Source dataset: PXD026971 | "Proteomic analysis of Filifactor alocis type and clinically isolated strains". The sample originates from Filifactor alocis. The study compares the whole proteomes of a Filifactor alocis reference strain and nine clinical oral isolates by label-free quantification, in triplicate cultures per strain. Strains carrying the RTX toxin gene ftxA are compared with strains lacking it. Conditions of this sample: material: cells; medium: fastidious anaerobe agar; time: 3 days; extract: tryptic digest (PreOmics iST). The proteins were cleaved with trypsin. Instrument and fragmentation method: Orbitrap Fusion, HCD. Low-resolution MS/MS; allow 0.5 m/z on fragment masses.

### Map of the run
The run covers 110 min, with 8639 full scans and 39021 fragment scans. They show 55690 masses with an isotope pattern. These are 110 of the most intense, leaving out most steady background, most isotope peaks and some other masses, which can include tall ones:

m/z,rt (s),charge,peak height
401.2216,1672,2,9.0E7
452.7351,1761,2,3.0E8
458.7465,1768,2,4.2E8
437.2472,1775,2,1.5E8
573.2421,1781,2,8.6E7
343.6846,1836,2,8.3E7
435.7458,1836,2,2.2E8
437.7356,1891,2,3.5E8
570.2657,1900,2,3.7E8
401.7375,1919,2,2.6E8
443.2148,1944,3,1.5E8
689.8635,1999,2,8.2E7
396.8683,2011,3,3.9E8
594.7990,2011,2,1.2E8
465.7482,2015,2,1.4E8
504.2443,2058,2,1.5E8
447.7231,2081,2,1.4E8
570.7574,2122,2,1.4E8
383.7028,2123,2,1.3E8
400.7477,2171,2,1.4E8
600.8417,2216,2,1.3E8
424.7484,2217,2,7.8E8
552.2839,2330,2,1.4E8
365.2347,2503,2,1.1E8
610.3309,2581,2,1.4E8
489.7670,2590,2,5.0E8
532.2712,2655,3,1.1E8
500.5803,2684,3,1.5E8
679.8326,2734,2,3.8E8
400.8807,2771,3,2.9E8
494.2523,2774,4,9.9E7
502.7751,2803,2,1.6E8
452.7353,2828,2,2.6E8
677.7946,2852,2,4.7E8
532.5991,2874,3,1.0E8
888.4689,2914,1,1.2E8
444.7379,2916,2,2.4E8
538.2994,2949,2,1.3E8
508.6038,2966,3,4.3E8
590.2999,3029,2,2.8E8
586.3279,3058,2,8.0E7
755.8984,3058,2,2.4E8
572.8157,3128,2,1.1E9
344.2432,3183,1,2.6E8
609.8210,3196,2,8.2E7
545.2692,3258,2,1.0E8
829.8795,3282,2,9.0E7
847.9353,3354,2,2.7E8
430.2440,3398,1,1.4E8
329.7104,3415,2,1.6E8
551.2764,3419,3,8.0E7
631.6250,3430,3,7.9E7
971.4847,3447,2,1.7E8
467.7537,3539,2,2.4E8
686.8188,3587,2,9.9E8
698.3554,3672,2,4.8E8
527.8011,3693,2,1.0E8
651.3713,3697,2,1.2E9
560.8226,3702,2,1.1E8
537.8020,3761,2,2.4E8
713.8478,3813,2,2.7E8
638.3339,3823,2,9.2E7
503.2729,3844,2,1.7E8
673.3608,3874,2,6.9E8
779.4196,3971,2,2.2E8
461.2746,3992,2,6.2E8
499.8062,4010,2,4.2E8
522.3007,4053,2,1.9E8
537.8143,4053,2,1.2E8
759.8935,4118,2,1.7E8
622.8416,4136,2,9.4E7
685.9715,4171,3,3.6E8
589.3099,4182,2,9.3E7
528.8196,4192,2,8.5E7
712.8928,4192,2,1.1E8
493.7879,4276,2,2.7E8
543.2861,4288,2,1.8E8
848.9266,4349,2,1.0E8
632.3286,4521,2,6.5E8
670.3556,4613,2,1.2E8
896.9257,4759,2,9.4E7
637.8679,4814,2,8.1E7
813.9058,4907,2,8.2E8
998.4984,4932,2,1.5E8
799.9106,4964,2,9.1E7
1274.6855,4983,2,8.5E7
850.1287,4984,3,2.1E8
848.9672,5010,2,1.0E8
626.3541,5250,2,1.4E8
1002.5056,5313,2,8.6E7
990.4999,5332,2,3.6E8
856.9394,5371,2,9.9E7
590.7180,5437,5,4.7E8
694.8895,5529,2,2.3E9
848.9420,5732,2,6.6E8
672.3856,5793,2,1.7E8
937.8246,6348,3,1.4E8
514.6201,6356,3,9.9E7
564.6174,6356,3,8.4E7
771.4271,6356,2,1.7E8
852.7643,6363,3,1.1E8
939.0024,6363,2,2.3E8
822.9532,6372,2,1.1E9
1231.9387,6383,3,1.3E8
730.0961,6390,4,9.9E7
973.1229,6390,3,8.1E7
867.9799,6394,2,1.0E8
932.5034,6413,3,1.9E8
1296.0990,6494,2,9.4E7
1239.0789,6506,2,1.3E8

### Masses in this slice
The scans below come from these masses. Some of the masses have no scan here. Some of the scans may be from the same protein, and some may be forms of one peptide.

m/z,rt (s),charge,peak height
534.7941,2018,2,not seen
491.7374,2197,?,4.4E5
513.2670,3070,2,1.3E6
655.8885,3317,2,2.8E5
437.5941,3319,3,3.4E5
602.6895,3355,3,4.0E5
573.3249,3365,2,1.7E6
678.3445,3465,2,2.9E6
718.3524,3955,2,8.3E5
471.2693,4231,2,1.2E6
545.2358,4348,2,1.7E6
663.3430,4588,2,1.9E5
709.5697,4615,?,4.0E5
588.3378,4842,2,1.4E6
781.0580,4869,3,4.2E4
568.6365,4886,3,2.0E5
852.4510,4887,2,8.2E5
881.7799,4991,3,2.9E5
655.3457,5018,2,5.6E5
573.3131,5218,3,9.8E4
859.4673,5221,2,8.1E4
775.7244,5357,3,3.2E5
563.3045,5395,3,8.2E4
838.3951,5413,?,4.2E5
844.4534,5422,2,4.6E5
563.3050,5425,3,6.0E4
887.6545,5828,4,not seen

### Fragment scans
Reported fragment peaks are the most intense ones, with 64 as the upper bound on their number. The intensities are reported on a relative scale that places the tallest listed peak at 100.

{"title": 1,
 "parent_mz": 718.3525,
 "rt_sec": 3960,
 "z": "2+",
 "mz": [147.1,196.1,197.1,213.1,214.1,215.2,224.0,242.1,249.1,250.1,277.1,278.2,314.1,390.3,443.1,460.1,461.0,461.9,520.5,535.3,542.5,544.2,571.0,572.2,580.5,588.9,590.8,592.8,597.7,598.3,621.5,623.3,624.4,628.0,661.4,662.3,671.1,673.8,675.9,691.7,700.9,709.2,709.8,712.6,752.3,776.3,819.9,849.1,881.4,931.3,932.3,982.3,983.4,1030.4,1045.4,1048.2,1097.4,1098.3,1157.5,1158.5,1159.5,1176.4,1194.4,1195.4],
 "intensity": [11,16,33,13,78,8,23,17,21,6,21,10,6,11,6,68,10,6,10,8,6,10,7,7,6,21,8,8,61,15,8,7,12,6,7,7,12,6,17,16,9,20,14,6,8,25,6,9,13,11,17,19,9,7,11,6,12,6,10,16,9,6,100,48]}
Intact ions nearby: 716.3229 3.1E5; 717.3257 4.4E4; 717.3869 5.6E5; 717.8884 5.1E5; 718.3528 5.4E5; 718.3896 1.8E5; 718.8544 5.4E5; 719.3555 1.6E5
Top hit: QLPDTEEFESIK
Match confidence: near certain, 98%
Ions assigned: {"y1": 147.1, "y5": 623.3, "y6": 752.3, "y7": 881.4, "y8": 982.3, "y9": 1097.4, "y10": 1194.4, "y10++": 597.7, "b2": 242.1, "b2-H2O": 224.0, "b10-H2O": 1158.5, "a2": 214.1, "a8": 932.3, "p-H2O++": 709.2, "y8 isotope": 983.4, "y9 isotope": 1098.3, "b10-H2O isotope": 1159.5, "y10 isotope": 1195.4}

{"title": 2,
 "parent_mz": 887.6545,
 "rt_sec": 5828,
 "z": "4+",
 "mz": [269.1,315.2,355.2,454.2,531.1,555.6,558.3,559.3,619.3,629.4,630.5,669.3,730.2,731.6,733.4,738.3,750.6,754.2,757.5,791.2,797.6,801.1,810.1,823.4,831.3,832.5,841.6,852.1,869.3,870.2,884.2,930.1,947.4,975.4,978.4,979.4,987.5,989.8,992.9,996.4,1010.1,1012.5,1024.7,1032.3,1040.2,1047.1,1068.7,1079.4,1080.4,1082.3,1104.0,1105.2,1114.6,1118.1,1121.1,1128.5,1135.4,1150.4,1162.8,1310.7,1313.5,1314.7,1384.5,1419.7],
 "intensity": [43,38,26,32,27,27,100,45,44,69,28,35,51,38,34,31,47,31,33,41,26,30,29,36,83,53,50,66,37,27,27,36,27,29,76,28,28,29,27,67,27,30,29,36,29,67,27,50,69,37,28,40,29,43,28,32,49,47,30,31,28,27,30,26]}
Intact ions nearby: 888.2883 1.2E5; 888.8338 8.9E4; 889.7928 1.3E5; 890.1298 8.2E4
Top hit: unknown

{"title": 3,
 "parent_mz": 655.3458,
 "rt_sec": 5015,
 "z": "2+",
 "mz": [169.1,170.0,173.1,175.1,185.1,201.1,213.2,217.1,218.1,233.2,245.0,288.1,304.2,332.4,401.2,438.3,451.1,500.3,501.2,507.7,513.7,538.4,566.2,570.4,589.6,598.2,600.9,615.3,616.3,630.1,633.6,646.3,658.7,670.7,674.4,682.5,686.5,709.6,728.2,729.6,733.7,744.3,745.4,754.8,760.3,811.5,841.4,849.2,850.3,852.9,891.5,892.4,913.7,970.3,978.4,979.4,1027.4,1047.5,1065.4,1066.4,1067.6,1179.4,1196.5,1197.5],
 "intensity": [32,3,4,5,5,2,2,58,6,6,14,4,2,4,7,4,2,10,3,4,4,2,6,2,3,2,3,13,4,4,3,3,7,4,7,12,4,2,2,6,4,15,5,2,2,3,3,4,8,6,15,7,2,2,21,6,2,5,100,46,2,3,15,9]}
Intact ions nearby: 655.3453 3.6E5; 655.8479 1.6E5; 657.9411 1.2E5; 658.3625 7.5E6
Top hit: IMSSFEDVLLR
Match confidence: near certain, 99%
Ions assigned: {"y1": 175.1, "y2": 288.1, "y3": 401.2, "y4": 500.3, "y5": 615.3, "y6": 744.3, "y7": 891.5, "y8": 978.4, "y9": 1065.4, "y10": 1196.5, "b2": 245.0, "b5": 566.2, "y9-H2O": 1047.5, "a2": 217.1, "a3": 304.2, "p-H2O++": 646.3, "y4 isotope": 501.2, "y5 isotope": 616.3, "y6 isotope": 745.4, "y7 isotope": 892.4, "y8 isotope": 979.4, "y9 isotope": 1066.4, "y10 isotope": 1197.5}

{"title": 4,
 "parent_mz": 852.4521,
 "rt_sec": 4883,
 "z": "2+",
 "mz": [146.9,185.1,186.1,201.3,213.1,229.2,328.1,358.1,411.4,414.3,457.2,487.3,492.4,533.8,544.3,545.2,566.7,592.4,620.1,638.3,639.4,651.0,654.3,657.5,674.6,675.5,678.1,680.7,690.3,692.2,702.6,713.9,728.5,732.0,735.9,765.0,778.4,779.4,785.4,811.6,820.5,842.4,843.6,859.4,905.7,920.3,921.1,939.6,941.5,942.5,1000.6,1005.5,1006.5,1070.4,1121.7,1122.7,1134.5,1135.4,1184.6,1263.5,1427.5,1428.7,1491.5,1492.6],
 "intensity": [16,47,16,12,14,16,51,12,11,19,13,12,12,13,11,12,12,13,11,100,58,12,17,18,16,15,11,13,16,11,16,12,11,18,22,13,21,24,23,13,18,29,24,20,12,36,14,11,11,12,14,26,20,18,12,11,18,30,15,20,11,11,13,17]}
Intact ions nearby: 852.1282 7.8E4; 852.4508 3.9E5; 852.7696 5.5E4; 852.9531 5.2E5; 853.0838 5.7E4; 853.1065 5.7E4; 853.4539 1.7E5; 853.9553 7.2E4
Top hit: IVDLEEYGM(ox)PPALIK
Match confidence: near certain, 99%
Ions assigned: {"y1": 146.9, "y6": 638.3, "y7": 785.4, "y8": 842.4, "y9": 1005.5, "y10": 1134.5, "y11": 1263.5, "b2": 213.1, "b3": 328.1, "a2": 185.1, "a10": 1135.4, "y9 isotope": 1006.5}

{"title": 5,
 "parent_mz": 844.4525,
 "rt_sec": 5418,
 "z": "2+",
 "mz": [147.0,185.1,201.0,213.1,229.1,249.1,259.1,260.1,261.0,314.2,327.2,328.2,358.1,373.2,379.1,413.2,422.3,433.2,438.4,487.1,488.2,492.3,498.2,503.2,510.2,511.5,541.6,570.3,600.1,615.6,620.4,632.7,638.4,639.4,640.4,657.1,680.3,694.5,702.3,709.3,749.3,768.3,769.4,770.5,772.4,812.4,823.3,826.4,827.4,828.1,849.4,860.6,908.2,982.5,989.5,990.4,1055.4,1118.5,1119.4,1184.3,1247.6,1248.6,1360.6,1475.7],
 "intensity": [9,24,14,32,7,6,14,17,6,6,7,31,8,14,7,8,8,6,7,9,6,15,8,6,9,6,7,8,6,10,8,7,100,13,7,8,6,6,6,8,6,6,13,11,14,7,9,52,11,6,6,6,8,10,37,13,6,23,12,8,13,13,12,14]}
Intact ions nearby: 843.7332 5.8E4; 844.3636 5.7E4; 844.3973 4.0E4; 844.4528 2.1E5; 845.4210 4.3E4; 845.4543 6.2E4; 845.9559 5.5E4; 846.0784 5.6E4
Compared with scan 4, this peptide measures about 16.00 Da lighter. Recurring here: that scan's b2, b3, y1 and y6. Shifted by that mass: that scan's y7 to 769.4, y8 to 826.4, y9 to 989.5, y10 to 1118.5, y11 to 1247.6.
Top hit: IVDLEEYGMPPALIK
Match confidence: near certain, 99%
Ions assigned: {"y1": 147.0, "y2": 260.1, "y3": 373.2, "y6": 638.4, "y7": 769.4, "y8": 826.4, "y9": 989.5, "y10": 1118.5, "y11": 1247.6, "y12": 1360.6, "y13": 1475.7, "b2": 213.1, "b3": 328.2, "b5": 570.3, "y6-H2O": 620.4, "a2": 185.1, "a4": 413.2, "y6 isotope": 639.4, "y8 isotope": 827.4, "y9 isotope": 990.4, "y10 isotope": 1119.4}

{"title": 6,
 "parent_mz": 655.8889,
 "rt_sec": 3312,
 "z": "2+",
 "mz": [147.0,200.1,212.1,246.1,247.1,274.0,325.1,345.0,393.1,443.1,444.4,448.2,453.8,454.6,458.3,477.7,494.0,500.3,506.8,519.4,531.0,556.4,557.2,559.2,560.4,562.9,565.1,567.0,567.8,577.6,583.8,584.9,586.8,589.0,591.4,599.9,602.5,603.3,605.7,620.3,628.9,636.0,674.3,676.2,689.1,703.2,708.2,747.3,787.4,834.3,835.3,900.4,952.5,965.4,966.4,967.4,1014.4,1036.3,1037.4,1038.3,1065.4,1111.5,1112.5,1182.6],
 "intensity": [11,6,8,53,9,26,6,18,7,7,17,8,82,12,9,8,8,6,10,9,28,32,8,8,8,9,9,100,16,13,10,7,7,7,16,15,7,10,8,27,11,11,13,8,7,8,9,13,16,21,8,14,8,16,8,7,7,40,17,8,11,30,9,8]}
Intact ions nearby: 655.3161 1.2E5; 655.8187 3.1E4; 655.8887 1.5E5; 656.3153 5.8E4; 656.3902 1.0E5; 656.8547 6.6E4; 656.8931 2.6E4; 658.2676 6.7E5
Top hit: KAPNLIAEDLVK
Match confidence: near certain, 99%
Ions assigned: {"y1": 147.0, "y2": 246.1, "y5": 603.3, "y6": 674.3, "y7": 787.4, "y8": 900.4, "y9": 1014.4, "y10": 1111.5, "y10++": 556.4, "y11": 1182.6, "b2": 200.1, "b9": 952.5, "b10": 1065.4, "b4-H2O": 393.1, "b6-NH3": 620.3, "y10 isotope": 1112.5}

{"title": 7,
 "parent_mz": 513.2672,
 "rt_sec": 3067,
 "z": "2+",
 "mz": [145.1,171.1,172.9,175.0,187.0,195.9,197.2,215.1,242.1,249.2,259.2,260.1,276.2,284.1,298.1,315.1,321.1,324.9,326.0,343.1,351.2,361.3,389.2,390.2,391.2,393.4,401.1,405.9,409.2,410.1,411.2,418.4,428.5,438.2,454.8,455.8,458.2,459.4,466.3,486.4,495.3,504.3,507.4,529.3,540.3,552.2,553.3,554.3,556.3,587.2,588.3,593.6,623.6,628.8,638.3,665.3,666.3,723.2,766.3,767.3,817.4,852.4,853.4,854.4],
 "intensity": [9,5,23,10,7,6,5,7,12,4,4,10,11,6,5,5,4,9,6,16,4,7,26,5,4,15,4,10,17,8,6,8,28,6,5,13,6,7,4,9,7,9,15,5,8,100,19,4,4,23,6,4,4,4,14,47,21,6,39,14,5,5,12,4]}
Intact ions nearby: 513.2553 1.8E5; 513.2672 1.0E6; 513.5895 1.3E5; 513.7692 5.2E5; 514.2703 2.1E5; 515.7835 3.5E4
Top hit: DGSTLYITR
Match confidence: near certain, 99%
Ions assigned: {"y1": 175.0, "y2": 276.2, "y3": 389.2, "y4": 552.2, "y5": 665.3, "y6": 766.3, "y7": 853.4, "y8++": 455.8, "b2": 172.9, "b3": 260.1, "b3-H2O": 242.1, "b4-H2O": 343.1, "a2": 145.1, "p-H2O++": 504.3, "y3 isotope": 390.2, "y4 isotope": 553.3, "y5 isotope": 666.3, "y6 isotope": 767.3, "y7 isotope": 854.4}

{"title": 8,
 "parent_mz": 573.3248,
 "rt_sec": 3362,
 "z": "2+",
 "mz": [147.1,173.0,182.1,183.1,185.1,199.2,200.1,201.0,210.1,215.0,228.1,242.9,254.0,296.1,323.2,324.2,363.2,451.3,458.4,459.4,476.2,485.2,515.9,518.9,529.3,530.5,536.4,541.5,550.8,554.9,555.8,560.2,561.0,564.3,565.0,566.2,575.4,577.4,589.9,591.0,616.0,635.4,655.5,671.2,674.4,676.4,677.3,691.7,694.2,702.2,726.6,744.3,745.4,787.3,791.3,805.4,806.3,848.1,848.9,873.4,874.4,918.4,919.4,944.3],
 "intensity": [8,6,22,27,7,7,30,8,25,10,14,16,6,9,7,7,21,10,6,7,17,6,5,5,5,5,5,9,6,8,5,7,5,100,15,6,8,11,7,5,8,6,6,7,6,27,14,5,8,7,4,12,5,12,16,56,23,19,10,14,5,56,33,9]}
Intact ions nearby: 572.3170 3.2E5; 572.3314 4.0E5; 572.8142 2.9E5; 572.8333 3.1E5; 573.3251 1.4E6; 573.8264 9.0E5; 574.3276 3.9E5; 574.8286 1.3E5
Top hit: QVIETVLSEK
Match confidence: near certain, 99%
Ions assigned: {"y1": 147.1, "y3": 363.2, "y4": 476.2, "y5": 575.4, "y6": 676.4, "y7": 805.4, "y8": 918.4, "b2": 228.1, "b2-H2O": 210.1, "b3-H2O": 323.2, "b3-NH3": 324.2, "a2": 200.1, "p-H2O++": 564.3, "y6 isotope": 677.3, "y7 isotope": 806.3, "y8 isotope": 919.4}

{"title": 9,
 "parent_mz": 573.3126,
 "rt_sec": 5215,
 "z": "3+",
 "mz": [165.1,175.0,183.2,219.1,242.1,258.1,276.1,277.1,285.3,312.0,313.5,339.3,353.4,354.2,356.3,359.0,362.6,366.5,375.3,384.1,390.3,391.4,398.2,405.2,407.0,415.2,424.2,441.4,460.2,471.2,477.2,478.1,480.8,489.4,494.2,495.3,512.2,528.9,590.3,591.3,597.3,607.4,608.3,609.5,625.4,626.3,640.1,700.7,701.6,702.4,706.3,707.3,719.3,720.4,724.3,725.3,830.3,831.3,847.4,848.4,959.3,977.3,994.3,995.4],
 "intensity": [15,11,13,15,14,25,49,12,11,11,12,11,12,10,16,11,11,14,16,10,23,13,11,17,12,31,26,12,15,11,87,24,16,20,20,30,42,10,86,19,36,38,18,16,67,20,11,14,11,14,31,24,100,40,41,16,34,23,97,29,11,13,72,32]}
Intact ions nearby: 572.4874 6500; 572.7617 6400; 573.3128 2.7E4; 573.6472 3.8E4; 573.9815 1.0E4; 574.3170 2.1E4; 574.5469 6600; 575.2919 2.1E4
Top hit: QVGVGAIVFQELSNTR
Match confidence: near certain, 99%
Ions assigned: {"y1": 175.0, "y2": 276.1, "y3": 390.3, "y4": 477.2, "y5": 590.3, "y6": 719.3, "y7": 847.4, "y8": 994.3, "b4": 384.1, "b6": 512.2, "b7": 625.4, "b8": 724.3, "b8++": 362.6, "y2-H2O": 258.1, "y4-NH3": 460.2, "y7-NH3": 830.3, "b6-H2O": 494.2, "b5-NH3 or y7++": 424.2, "y4 isotope": 478.1, "y5 isotope": 591.3, "b7 isotope": 626.3, "y6 isotope": 720.4, "b8 isotope": 725.3, "y7-NH3 isotope": 831.3, "y7 isotope": 848.4, "y8 isotope": 995.4}

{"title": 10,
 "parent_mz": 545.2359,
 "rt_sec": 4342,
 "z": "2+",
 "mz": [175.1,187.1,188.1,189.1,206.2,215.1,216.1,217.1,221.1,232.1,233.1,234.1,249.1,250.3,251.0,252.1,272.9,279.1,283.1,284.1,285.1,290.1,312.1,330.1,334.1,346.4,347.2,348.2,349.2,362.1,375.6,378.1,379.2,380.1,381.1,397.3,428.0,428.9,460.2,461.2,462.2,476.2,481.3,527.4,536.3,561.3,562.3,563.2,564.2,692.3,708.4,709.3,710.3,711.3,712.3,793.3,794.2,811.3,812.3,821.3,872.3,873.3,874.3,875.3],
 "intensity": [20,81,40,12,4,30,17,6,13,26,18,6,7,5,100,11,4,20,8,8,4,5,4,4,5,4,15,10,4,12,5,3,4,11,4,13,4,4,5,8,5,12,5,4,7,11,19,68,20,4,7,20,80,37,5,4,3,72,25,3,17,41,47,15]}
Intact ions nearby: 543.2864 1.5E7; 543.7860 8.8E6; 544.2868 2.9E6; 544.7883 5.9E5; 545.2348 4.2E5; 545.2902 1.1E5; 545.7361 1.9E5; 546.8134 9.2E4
Top hit: DYTFSWDR
Match confidence: near certain, 99%
Ions assigned: {"y1": 175.1, "y2": 290.1, "y3": 476.2, "y4": 563.2, "y5": 710.3, "y6": 811.3, "b2": 279.1, "b3": 380.1, "y5-H2O": 692.3, "y6-H2O": 793.3, "y6-H2O++": 397.3, "b3-H2O": 362.1, "a2": 251.0, "p-H2O++": 536.3, "b3 isotope": 381.1, "y4 isotope": 564.2, "y5 isotope": 711.3, "y6 isotope": 812.3}

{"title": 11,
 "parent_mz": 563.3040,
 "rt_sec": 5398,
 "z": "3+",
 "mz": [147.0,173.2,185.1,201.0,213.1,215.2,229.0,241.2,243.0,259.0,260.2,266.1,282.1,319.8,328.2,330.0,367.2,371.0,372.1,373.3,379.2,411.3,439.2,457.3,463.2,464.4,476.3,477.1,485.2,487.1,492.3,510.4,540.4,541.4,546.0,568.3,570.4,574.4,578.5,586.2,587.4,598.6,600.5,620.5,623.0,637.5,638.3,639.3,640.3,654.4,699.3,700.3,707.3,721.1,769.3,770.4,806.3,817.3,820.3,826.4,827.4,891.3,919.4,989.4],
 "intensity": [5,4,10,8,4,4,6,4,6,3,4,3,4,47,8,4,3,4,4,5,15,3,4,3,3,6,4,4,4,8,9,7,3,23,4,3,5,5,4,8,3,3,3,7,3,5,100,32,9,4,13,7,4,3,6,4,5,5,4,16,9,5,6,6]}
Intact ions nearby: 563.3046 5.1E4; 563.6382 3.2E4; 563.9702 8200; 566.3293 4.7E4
Same neutral mass as scan 5, in a different charge state and at about the same time. Recurring here: that scan's b3, b5, y1, y2, y3, y6, y7 and y8.
Top hit: IVDLEEYGMPPALIK
Match confidence: near certain, 98%
Ions assigned: {"y1": 147.0, "y2": 260.2, "y3": 373.3, "y5": 541.4, "y6": 638.3, "y6++": 319.8, "y7": 769.3, "y8": 826.4, "b2": 213.1, "b3": 328.2, "b5": 570.4, "b6": 699.3, "b8": 919.4, "a2": 185.1, "y6 isotope": 639.3, "b6 isotope": 700.3, "y8 isotope": 827.4}

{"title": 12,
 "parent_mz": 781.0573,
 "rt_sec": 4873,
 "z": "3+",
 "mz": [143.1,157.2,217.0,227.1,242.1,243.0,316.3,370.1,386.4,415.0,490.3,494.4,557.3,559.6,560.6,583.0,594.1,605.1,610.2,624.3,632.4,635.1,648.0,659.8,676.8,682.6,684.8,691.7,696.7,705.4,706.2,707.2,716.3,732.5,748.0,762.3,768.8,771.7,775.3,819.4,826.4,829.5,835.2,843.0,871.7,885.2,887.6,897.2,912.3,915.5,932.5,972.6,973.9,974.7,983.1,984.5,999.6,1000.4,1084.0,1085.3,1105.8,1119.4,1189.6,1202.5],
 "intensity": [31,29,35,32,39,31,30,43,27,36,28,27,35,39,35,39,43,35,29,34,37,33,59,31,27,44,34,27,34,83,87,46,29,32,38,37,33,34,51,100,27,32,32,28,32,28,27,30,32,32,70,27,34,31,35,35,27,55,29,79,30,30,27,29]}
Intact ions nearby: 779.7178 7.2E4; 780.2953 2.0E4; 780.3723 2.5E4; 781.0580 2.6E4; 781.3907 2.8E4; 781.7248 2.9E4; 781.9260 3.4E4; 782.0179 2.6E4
Top hit: M(ox)PAIIEHLENMNLLTDSQGAK
Match confidence: likely, 80%
Competing matches: MPAIIEHLENM(ox)NLLTDSQGAK [long shot, 5%]
The fragments leave the site open.
Ions assigned (top candidate): {"y5": 490.3, "y6": 605.1, "y7": 706.2, "y8": 819.4, "y9": 932.5, "b3": 316.3, "b10++": 583.0, "b12++": 705.4, "b13++": 762.3, "a2": 217.0, "p-H2O+++": 775.3, "y7 isotope": 707.2}

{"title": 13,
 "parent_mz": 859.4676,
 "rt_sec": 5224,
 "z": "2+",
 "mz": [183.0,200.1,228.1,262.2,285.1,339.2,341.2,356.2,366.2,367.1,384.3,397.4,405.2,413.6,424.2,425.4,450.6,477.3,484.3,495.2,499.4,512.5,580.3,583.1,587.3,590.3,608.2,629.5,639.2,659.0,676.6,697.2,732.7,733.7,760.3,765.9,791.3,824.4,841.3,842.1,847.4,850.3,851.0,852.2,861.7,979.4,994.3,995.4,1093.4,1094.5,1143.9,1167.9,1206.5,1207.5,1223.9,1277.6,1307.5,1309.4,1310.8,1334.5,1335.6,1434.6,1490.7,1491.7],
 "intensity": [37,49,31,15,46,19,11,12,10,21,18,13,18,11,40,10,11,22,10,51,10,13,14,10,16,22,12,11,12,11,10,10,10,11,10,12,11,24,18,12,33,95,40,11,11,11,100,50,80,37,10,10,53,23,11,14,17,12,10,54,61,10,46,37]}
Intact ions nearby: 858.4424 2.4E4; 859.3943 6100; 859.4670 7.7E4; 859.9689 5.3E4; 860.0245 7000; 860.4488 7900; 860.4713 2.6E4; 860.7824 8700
The same neutral mass as scan 9, in a different charge state and at about the same time. Recurring here: scan 9's b4, y4, y5, y7 and y8.
Top hit: QVGVGAIVFQELSNTR
Match confidence: near certain, 99%
Ions assigned: {"y4": 477.3, "y5": 590.3, "y7": 847.4, "y8": 994.3, "y9": 1093.4, "y10": 1206.5, "y11": 1277.6, "y12": 1334.5, "y14": 1490.7, "b2": 228.1, "b3": 285.1, "b4": 384.3, "b4-H2O": 366.2, "b4-NH3": 367.1, "b5-NH3": 424.2, "b6-NH3": 495.2, "b7-NH3": 608.2, "a2": 200.1, "a4": 356.2, "a6": 484.3, "p-H2O++": 850.3, "y8 isotope": 995.4, "y9 isotope": 1094.5, "y10 isotope": 1207.5, "y14 isotope": 1491.7}

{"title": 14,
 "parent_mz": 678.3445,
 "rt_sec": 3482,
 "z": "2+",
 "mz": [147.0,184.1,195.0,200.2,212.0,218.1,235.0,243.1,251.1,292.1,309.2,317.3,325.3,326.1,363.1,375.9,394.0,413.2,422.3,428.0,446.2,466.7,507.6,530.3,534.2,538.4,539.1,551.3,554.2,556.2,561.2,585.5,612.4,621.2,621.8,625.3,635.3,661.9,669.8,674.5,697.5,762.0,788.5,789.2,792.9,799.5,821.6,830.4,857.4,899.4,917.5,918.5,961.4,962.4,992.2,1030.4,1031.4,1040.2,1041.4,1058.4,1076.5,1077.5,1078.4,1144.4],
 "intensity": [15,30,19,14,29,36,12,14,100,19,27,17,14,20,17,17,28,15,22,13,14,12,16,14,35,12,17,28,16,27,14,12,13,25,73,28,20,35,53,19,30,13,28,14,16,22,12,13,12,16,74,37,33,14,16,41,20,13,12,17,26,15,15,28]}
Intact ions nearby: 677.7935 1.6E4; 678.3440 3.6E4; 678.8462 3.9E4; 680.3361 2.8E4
Top hit: NPNLENLDEVAK
Match confidence: near certain, 99%
Ions assigned: {"y1": 147.0, "y2": 218.1, "y3": 317.3, "y4": 446.2, "y5": 561.2, "y6": 674.5, "y7": 788.5, "y8": 917.5, "y9": 1030.4, "y10": 1144.4, "b2": 212.0, "b3": 326.1, "y8-H2O": 899.4, "b2-NH3": 195.0, "b3-NH3": 309.2, "b5-NH3": 551.3, "a2": 184.1, "y8 isotope": 918.5, "y9 isotope": 1031.4}

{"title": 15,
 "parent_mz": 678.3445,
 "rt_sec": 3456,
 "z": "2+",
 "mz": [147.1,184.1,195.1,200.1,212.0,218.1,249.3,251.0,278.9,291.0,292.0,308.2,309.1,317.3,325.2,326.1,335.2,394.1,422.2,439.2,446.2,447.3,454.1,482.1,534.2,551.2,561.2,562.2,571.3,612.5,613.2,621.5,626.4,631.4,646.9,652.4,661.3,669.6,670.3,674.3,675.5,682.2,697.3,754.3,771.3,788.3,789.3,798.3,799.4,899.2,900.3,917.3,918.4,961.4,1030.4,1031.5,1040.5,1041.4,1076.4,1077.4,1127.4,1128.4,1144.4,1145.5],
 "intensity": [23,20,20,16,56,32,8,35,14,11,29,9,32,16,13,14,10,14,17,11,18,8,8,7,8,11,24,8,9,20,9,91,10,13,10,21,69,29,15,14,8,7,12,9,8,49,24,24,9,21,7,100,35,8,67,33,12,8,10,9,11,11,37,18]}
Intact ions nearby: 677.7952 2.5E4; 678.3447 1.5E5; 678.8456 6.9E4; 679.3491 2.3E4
The same precursor as scan 14 and at about the same time. Recurring here: that scan's y3, y4, y5, y6, y7, y8, y9 and y10.
Top hit: NPNLENLDEVAK
Match confidence: near certain, 99%
Ions assigned: {"y1": 147.1, "y2": 218.1, "y3": 317.3, "y4": 446.2, "y5": 561.2, "y6": 674.3, "y7": 788.3, "y8": 917.3, "y9": 1030.4, "y10": 1144.4, "y11++": 621.5, "b2": 212.0, "b3": 326.1, "b4": 439.2, "b6": 682.2, "y2-H2O": 200.1, "y7-NH3": 771.3, "y10-NH3": 1127.4, "b2-NH3": 195.1, "b3-H2O": 308.2, "b3-NH3": 309.1, "b4-NH3": 422.2, "b5-NH3": 551.2, "a2": 184.1, "p-H2O++": 669.6, "y5 isotope": 562.2, "y7 isotope": 789.3, "y8 isotope": 918.4, "y9 isotope": 1031.5, "y10 isotope": 1145.5}

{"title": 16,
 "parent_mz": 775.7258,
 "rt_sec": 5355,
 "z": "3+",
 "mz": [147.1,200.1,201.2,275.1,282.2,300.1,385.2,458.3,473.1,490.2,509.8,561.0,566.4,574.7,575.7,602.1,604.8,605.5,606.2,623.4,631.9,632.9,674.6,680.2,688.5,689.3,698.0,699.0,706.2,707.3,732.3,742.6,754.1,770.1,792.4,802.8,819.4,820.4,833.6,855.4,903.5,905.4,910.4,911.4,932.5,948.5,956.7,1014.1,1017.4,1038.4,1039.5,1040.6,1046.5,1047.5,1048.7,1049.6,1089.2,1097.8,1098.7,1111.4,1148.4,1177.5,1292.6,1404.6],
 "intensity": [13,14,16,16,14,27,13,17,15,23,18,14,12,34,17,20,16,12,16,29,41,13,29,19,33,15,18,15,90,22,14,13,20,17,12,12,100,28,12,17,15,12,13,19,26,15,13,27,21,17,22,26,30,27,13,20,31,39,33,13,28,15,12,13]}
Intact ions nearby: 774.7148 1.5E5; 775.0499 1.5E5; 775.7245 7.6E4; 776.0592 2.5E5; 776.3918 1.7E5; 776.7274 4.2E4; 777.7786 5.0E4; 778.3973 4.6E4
Top hit: MPAIIEHLENMNLLTDSQGAK
Match confidence: near certain, 99%
Ions assigned: {"y1": 147.1, "y3": 275.1, "y5": 490.2, "y7": 706.2, "y8": 819.4, "y9": 932.5, "y10": 1046.5, "y11": 1177.5, "y20++": 1097.8, "y20+++": 732.3, "b3": 300.1, "b7": 792.4, "b8": 905.4, "b10++": 574.7, "b13++": 754.1, "y2-H2O": 200.1, "y7-NH3": 689.3, "b12-H2O++": 688.5, "y4-H2O or a4": 385.2, "y7 isotope": 707.3, "y8 isotope": 820.4}

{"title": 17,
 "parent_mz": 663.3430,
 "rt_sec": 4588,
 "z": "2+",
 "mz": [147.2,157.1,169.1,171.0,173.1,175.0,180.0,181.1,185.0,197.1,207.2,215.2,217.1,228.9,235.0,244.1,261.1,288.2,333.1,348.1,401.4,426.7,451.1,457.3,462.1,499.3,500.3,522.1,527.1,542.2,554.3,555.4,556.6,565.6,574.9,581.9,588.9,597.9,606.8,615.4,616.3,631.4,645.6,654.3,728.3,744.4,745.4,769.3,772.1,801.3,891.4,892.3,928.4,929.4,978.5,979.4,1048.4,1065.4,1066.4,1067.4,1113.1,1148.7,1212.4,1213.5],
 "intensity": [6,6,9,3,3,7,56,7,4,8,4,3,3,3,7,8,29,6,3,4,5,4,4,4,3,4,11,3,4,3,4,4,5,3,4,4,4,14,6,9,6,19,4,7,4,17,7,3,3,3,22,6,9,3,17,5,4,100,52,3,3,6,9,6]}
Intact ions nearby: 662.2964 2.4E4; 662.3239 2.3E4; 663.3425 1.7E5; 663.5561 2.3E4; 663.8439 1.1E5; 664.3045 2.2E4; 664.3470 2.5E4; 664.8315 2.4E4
Relative to scan 3, this peptide measures about 15.99 Da heavier. The peaks in common include that scan's y2, y3, y4, y5, y6, y7, y8 and y9. Moved by the same mass: scan 3's b2 to 261.1, y10 to 1212.4.
Top hit: IM(ox)SSFEDVLLR
Match confidence: near certain, 99%
Ions assigned: {"y1": 175.0, "y2": 288.2, "y3": 401.4, "y4": 500.3, "y5": 615.4, "y6": 744.4, "y7": 891.4, "y8": 978.5, "y9": 1065.4, "y10": 1212.4, "y10++": 606.8, "b2": 261.1, "b3": 348.1, "y9-NH3": 1048.4, "y10-H2O++": 597.9, "p-H2O++": 654.3, "y6 isotope": 745.4, "y7 isotope": 892.3, "y8 isotope": 979.4, "y9 isotope": 1066.4, "y10 isotope": 1213.5}

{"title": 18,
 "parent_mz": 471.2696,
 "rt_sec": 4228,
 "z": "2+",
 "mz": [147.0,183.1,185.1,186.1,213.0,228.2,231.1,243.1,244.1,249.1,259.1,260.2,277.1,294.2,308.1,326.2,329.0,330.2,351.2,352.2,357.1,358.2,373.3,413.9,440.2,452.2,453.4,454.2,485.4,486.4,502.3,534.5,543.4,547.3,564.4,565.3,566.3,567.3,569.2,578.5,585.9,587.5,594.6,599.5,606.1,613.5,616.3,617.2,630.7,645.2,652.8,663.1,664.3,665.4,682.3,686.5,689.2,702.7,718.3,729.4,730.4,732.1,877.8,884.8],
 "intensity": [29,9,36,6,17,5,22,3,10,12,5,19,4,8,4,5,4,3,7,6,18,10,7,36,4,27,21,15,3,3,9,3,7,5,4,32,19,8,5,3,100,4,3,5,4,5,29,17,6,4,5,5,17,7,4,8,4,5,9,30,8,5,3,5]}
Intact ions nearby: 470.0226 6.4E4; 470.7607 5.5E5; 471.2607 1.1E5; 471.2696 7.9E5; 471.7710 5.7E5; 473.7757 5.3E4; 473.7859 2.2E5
Top hit: DPINELLK
Match confidence: near certain, 99%
Ions assigned: {"y1": 147.0, "y2": 260.2, "y3": 373.3, "y4": 502.3, "y5": 616.3, "y6": 729.4, "y7++": 413.9, "b2": 213.0, "b3": 326.2, "b4": 440.2, "b5": 569.2, "b6": 682.3, "b3-H2O": 308.1, "b6-H2O": 664.3, "a2": 185.1, "y6 isotope": 730.4}

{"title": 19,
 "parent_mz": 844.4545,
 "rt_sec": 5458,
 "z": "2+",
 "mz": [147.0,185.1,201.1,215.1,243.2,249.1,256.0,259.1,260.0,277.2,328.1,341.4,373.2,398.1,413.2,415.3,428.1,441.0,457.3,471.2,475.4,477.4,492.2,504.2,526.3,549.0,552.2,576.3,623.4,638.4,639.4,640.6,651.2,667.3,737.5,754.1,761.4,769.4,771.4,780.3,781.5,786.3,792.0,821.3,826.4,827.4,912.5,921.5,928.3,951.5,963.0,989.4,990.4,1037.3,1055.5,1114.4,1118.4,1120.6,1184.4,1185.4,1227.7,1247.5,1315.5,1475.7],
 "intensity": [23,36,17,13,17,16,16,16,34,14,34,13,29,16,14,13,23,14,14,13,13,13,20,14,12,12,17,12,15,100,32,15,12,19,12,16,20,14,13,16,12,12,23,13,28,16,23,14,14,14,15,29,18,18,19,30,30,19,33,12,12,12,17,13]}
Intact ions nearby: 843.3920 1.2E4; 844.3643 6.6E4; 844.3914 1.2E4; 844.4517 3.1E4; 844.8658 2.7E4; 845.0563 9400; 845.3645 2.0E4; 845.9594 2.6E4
Same precursor as scan 5. The peaks in common include scan 5's y3, y6, y7, y8, y9, y10, y11 and y13.
Top hit: IVDLEEYGMPPALIK
Match confidence: near certain, 99%
Ions assigned: {"y1": 147.0, "y2": 260.0, "y3": 373.2, "y6": 638.4, "y7": 769.4, "y8": 826.4, "y9": 989.4, "y10": 1118.4, "y11": 1247.5, "y13": 1475.7, "b3": 328.1, "b12": 1315.5, "y2-NH3": 243.2, "b5-H2O": 552.2, "a2": 185.1, "a4": 413.2, "y6 isotope": 639.4, "y8 isotope": 827.4, "y9 isotope": 990.4}

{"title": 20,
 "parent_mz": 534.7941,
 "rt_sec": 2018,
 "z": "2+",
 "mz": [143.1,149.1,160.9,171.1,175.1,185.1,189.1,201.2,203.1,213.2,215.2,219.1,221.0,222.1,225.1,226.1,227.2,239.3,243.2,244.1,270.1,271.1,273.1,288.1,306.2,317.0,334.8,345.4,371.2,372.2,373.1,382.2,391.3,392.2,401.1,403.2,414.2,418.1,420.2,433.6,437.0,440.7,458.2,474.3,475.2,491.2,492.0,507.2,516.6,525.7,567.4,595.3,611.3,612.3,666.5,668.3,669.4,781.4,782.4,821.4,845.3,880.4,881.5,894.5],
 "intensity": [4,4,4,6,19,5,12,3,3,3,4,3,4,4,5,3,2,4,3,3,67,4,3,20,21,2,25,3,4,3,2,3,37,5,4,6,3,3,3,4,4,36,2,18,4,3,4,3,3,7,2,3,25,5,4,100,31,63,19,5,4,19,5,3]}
Top hit: STVIGHALDR
Match confidence: near certain, 99%
Ions assigned: {"y1": 175.1, "y3": 403.2, "y4": 474.3, "y5": 611.3, "y5++": 306.2, "y6": 668.3, "y6++": 334.8, "y7": 781.4, "y7++": 391.3, "y8": 880.4, "y8++": 440.7, "b2": 189.1, "b3": 288.1, "b5": 458.2, "b6": 595.3, "b7": 666.5, "b9": 894.5, "y2-NH3": 273.1, "b2-H2O": 171.1, "b3-H2O": 270.1, "y4 isotope": 475.2, "y5 isotope": 612.3, "y6 isotope": 669.4, "y7 isotope": 782.4, "y8 isotope": 881.5}

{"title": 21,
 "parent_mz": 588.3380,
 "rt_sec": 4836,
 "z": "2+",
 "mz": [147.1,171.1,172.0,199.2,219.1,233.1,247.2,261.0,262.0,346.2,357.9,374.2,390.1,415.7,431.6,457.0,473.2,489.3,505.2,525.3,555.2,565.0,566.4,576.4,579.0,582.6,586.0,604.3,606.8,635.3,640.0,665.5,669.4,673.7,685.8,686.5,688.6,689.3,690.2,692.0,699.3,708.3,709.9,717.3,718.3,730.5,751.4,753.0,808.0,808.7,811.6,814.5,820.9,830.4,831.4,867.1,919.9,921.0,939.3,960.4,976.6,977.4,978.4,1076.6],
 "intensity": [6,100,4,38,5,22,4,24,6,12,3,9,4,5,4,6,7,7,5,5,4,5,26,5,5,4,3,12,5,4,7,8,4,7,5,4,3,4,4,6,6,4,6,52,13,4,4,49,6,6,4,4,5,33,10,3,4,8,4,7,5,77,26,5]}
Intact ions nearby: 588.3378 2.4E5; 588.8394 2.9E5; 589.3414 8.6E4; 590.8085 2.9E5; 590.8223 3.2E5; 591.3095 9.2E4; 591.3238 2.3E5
Top hit: VVFLEDVLNK
Match confidence: near certain, 99%
Ions assigned: {"y1": 147.1, "y2": 261.0, "y3": 374.2, "y4": 473.2, "y6": 717.3, "y7": 830.4, "y7++": 415.7, "y8": 977.4, "y8++": 489.3, "y9": 1076.6, "b2": 199.2, "b3": 346.2, "y6-H2O": 699.3, "y8-NH3": 960.4, "a2": 171.1, "y6 isotope": 718.3, "y7 isotope": 831.4, "y8 isotope": 978.4}

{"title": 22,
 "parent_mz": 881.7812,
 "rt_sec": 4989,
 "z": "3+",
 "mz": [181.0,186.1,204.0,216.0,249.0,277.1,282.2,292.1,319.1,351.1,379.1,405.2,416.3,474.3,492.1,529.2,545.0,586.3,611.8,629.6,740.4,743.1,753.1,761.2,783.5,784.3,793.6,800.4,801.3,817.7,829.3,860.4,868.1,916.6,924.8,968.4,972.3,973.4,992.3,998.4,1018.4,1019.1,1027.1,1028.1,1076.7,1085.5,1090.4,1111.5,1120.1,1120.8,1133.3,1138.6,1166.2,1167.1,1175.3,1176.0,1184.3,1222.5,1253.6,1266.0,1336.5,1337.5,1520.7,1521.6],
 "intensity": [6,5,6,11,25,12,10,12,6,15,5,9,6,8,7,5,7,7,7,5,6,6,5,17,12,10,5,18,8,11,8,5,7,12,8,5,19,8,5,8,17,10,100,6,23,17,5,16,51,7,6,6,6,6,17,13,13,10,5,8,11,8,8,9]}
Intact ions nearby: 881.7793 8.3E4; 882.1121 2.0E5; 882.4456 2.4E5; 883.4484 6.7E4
Top hit: IYQSVGFNTIAINHLGDYGTQFGK
Match confidence: near certain, 99%
Ions assigned: {"y2": 204.0, "y3": 351.1, "y6++": 319.1, "y7": 800.4, "y9": 972.3, "y10": 1085.5, "y11": 1222.5, "y11++": 611.8, "y12": 1336.5, "y14": 1520.7, "y14++": 761.2, "y15++": 817.7, "y16++": 868.1, "y17++": 924.8, "y18++": 998.4, "y19++": 1027.1, "y20++": 1076.7, "y21++": 1120.1, "y22++": 1184.3, "b2": 277.1, "b3": 405.2, "b4": 492.1, "y2-H2O": 186.1, "y22-H2O++": 1175.3, "b4-H2O": 474.3, "b9-H2O": 992.3, "a2": 249.0, "y19-NH3++ or y19-H2O++": 1018.4, "y21-NH3++ or y21-H2O++": 1111.5, "y7 isotope": 801.3, "y9 isotope": 973.4, "y12 isotope": 1337.5, "y14 isotope": 1521.6}

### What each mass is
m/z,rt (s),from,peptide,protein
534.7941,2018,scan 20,STVIGHALDR,argS
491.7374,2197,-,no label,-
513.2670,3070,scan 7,DGSTLYITR,argS
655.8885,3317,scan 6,KAPNLIAEDLVK,argS
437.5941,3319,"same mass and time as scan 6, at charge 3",KAPNLIAEDLVK,argS
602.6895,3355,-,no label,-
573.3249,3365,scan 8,QVIETVLSEK,argS
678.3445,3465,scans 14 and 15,NPNLENLDEVAK,argS
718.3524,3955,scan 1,QLPDTEEFESIK,argS
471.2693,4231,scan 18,DPINELLK,argS
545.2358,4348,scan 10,DYTFSWDR,argS
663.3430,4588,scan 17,IM(ox)SSFEDVLLR,argS
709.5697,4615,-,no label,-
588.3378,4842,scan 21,VVFLEDVLNK,argS
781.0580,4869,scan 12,M(ox)PAIIEHLENMNLLTDSQGAK (site uncertain),argS
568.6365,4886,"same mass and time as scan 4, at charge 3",IVDLEEYGM(ox)PPALIK,argS
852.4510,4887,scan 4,IVDLEEYGM(ox)PPALIK,argS
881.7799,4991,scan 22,IYQSVGFNTIAINHLGDYGTQFGK,argS
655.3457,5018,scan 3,IMSSFEDVLLR,argS
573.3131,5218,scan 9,QVGVGAIVFQELSNTR,argS
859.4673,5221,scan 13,QVGVGAIVFQELSNTR,argS
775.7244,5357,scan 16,MPAIIEHLENMNLLTDSQGAK,argS
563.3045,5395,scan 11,IVDLEEYGMPPALIK,argS
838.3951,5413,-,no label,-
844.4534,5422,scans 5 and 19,IVDLEEYGMPPALIK,argS
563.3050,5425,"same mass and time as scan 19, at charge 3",IVDLEEYGMPPALIK,argS
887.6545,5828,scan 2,no label,-

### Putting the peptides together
- Scans 1, 3, 4, 5, 6, 7, 8, 9, 10, 11, 12, 13, 14, 15, 16, 17, 18, 19, 20, 21 and 22: 14 peptides of Arginine--tRNA ligase (argS, D6GS34). These scans cover residues 51-74, 92-101, 135-168, 185-192, 265-300, 303-311, 380-389, 402-429, 432-439 and 490-500 of its 567 residues.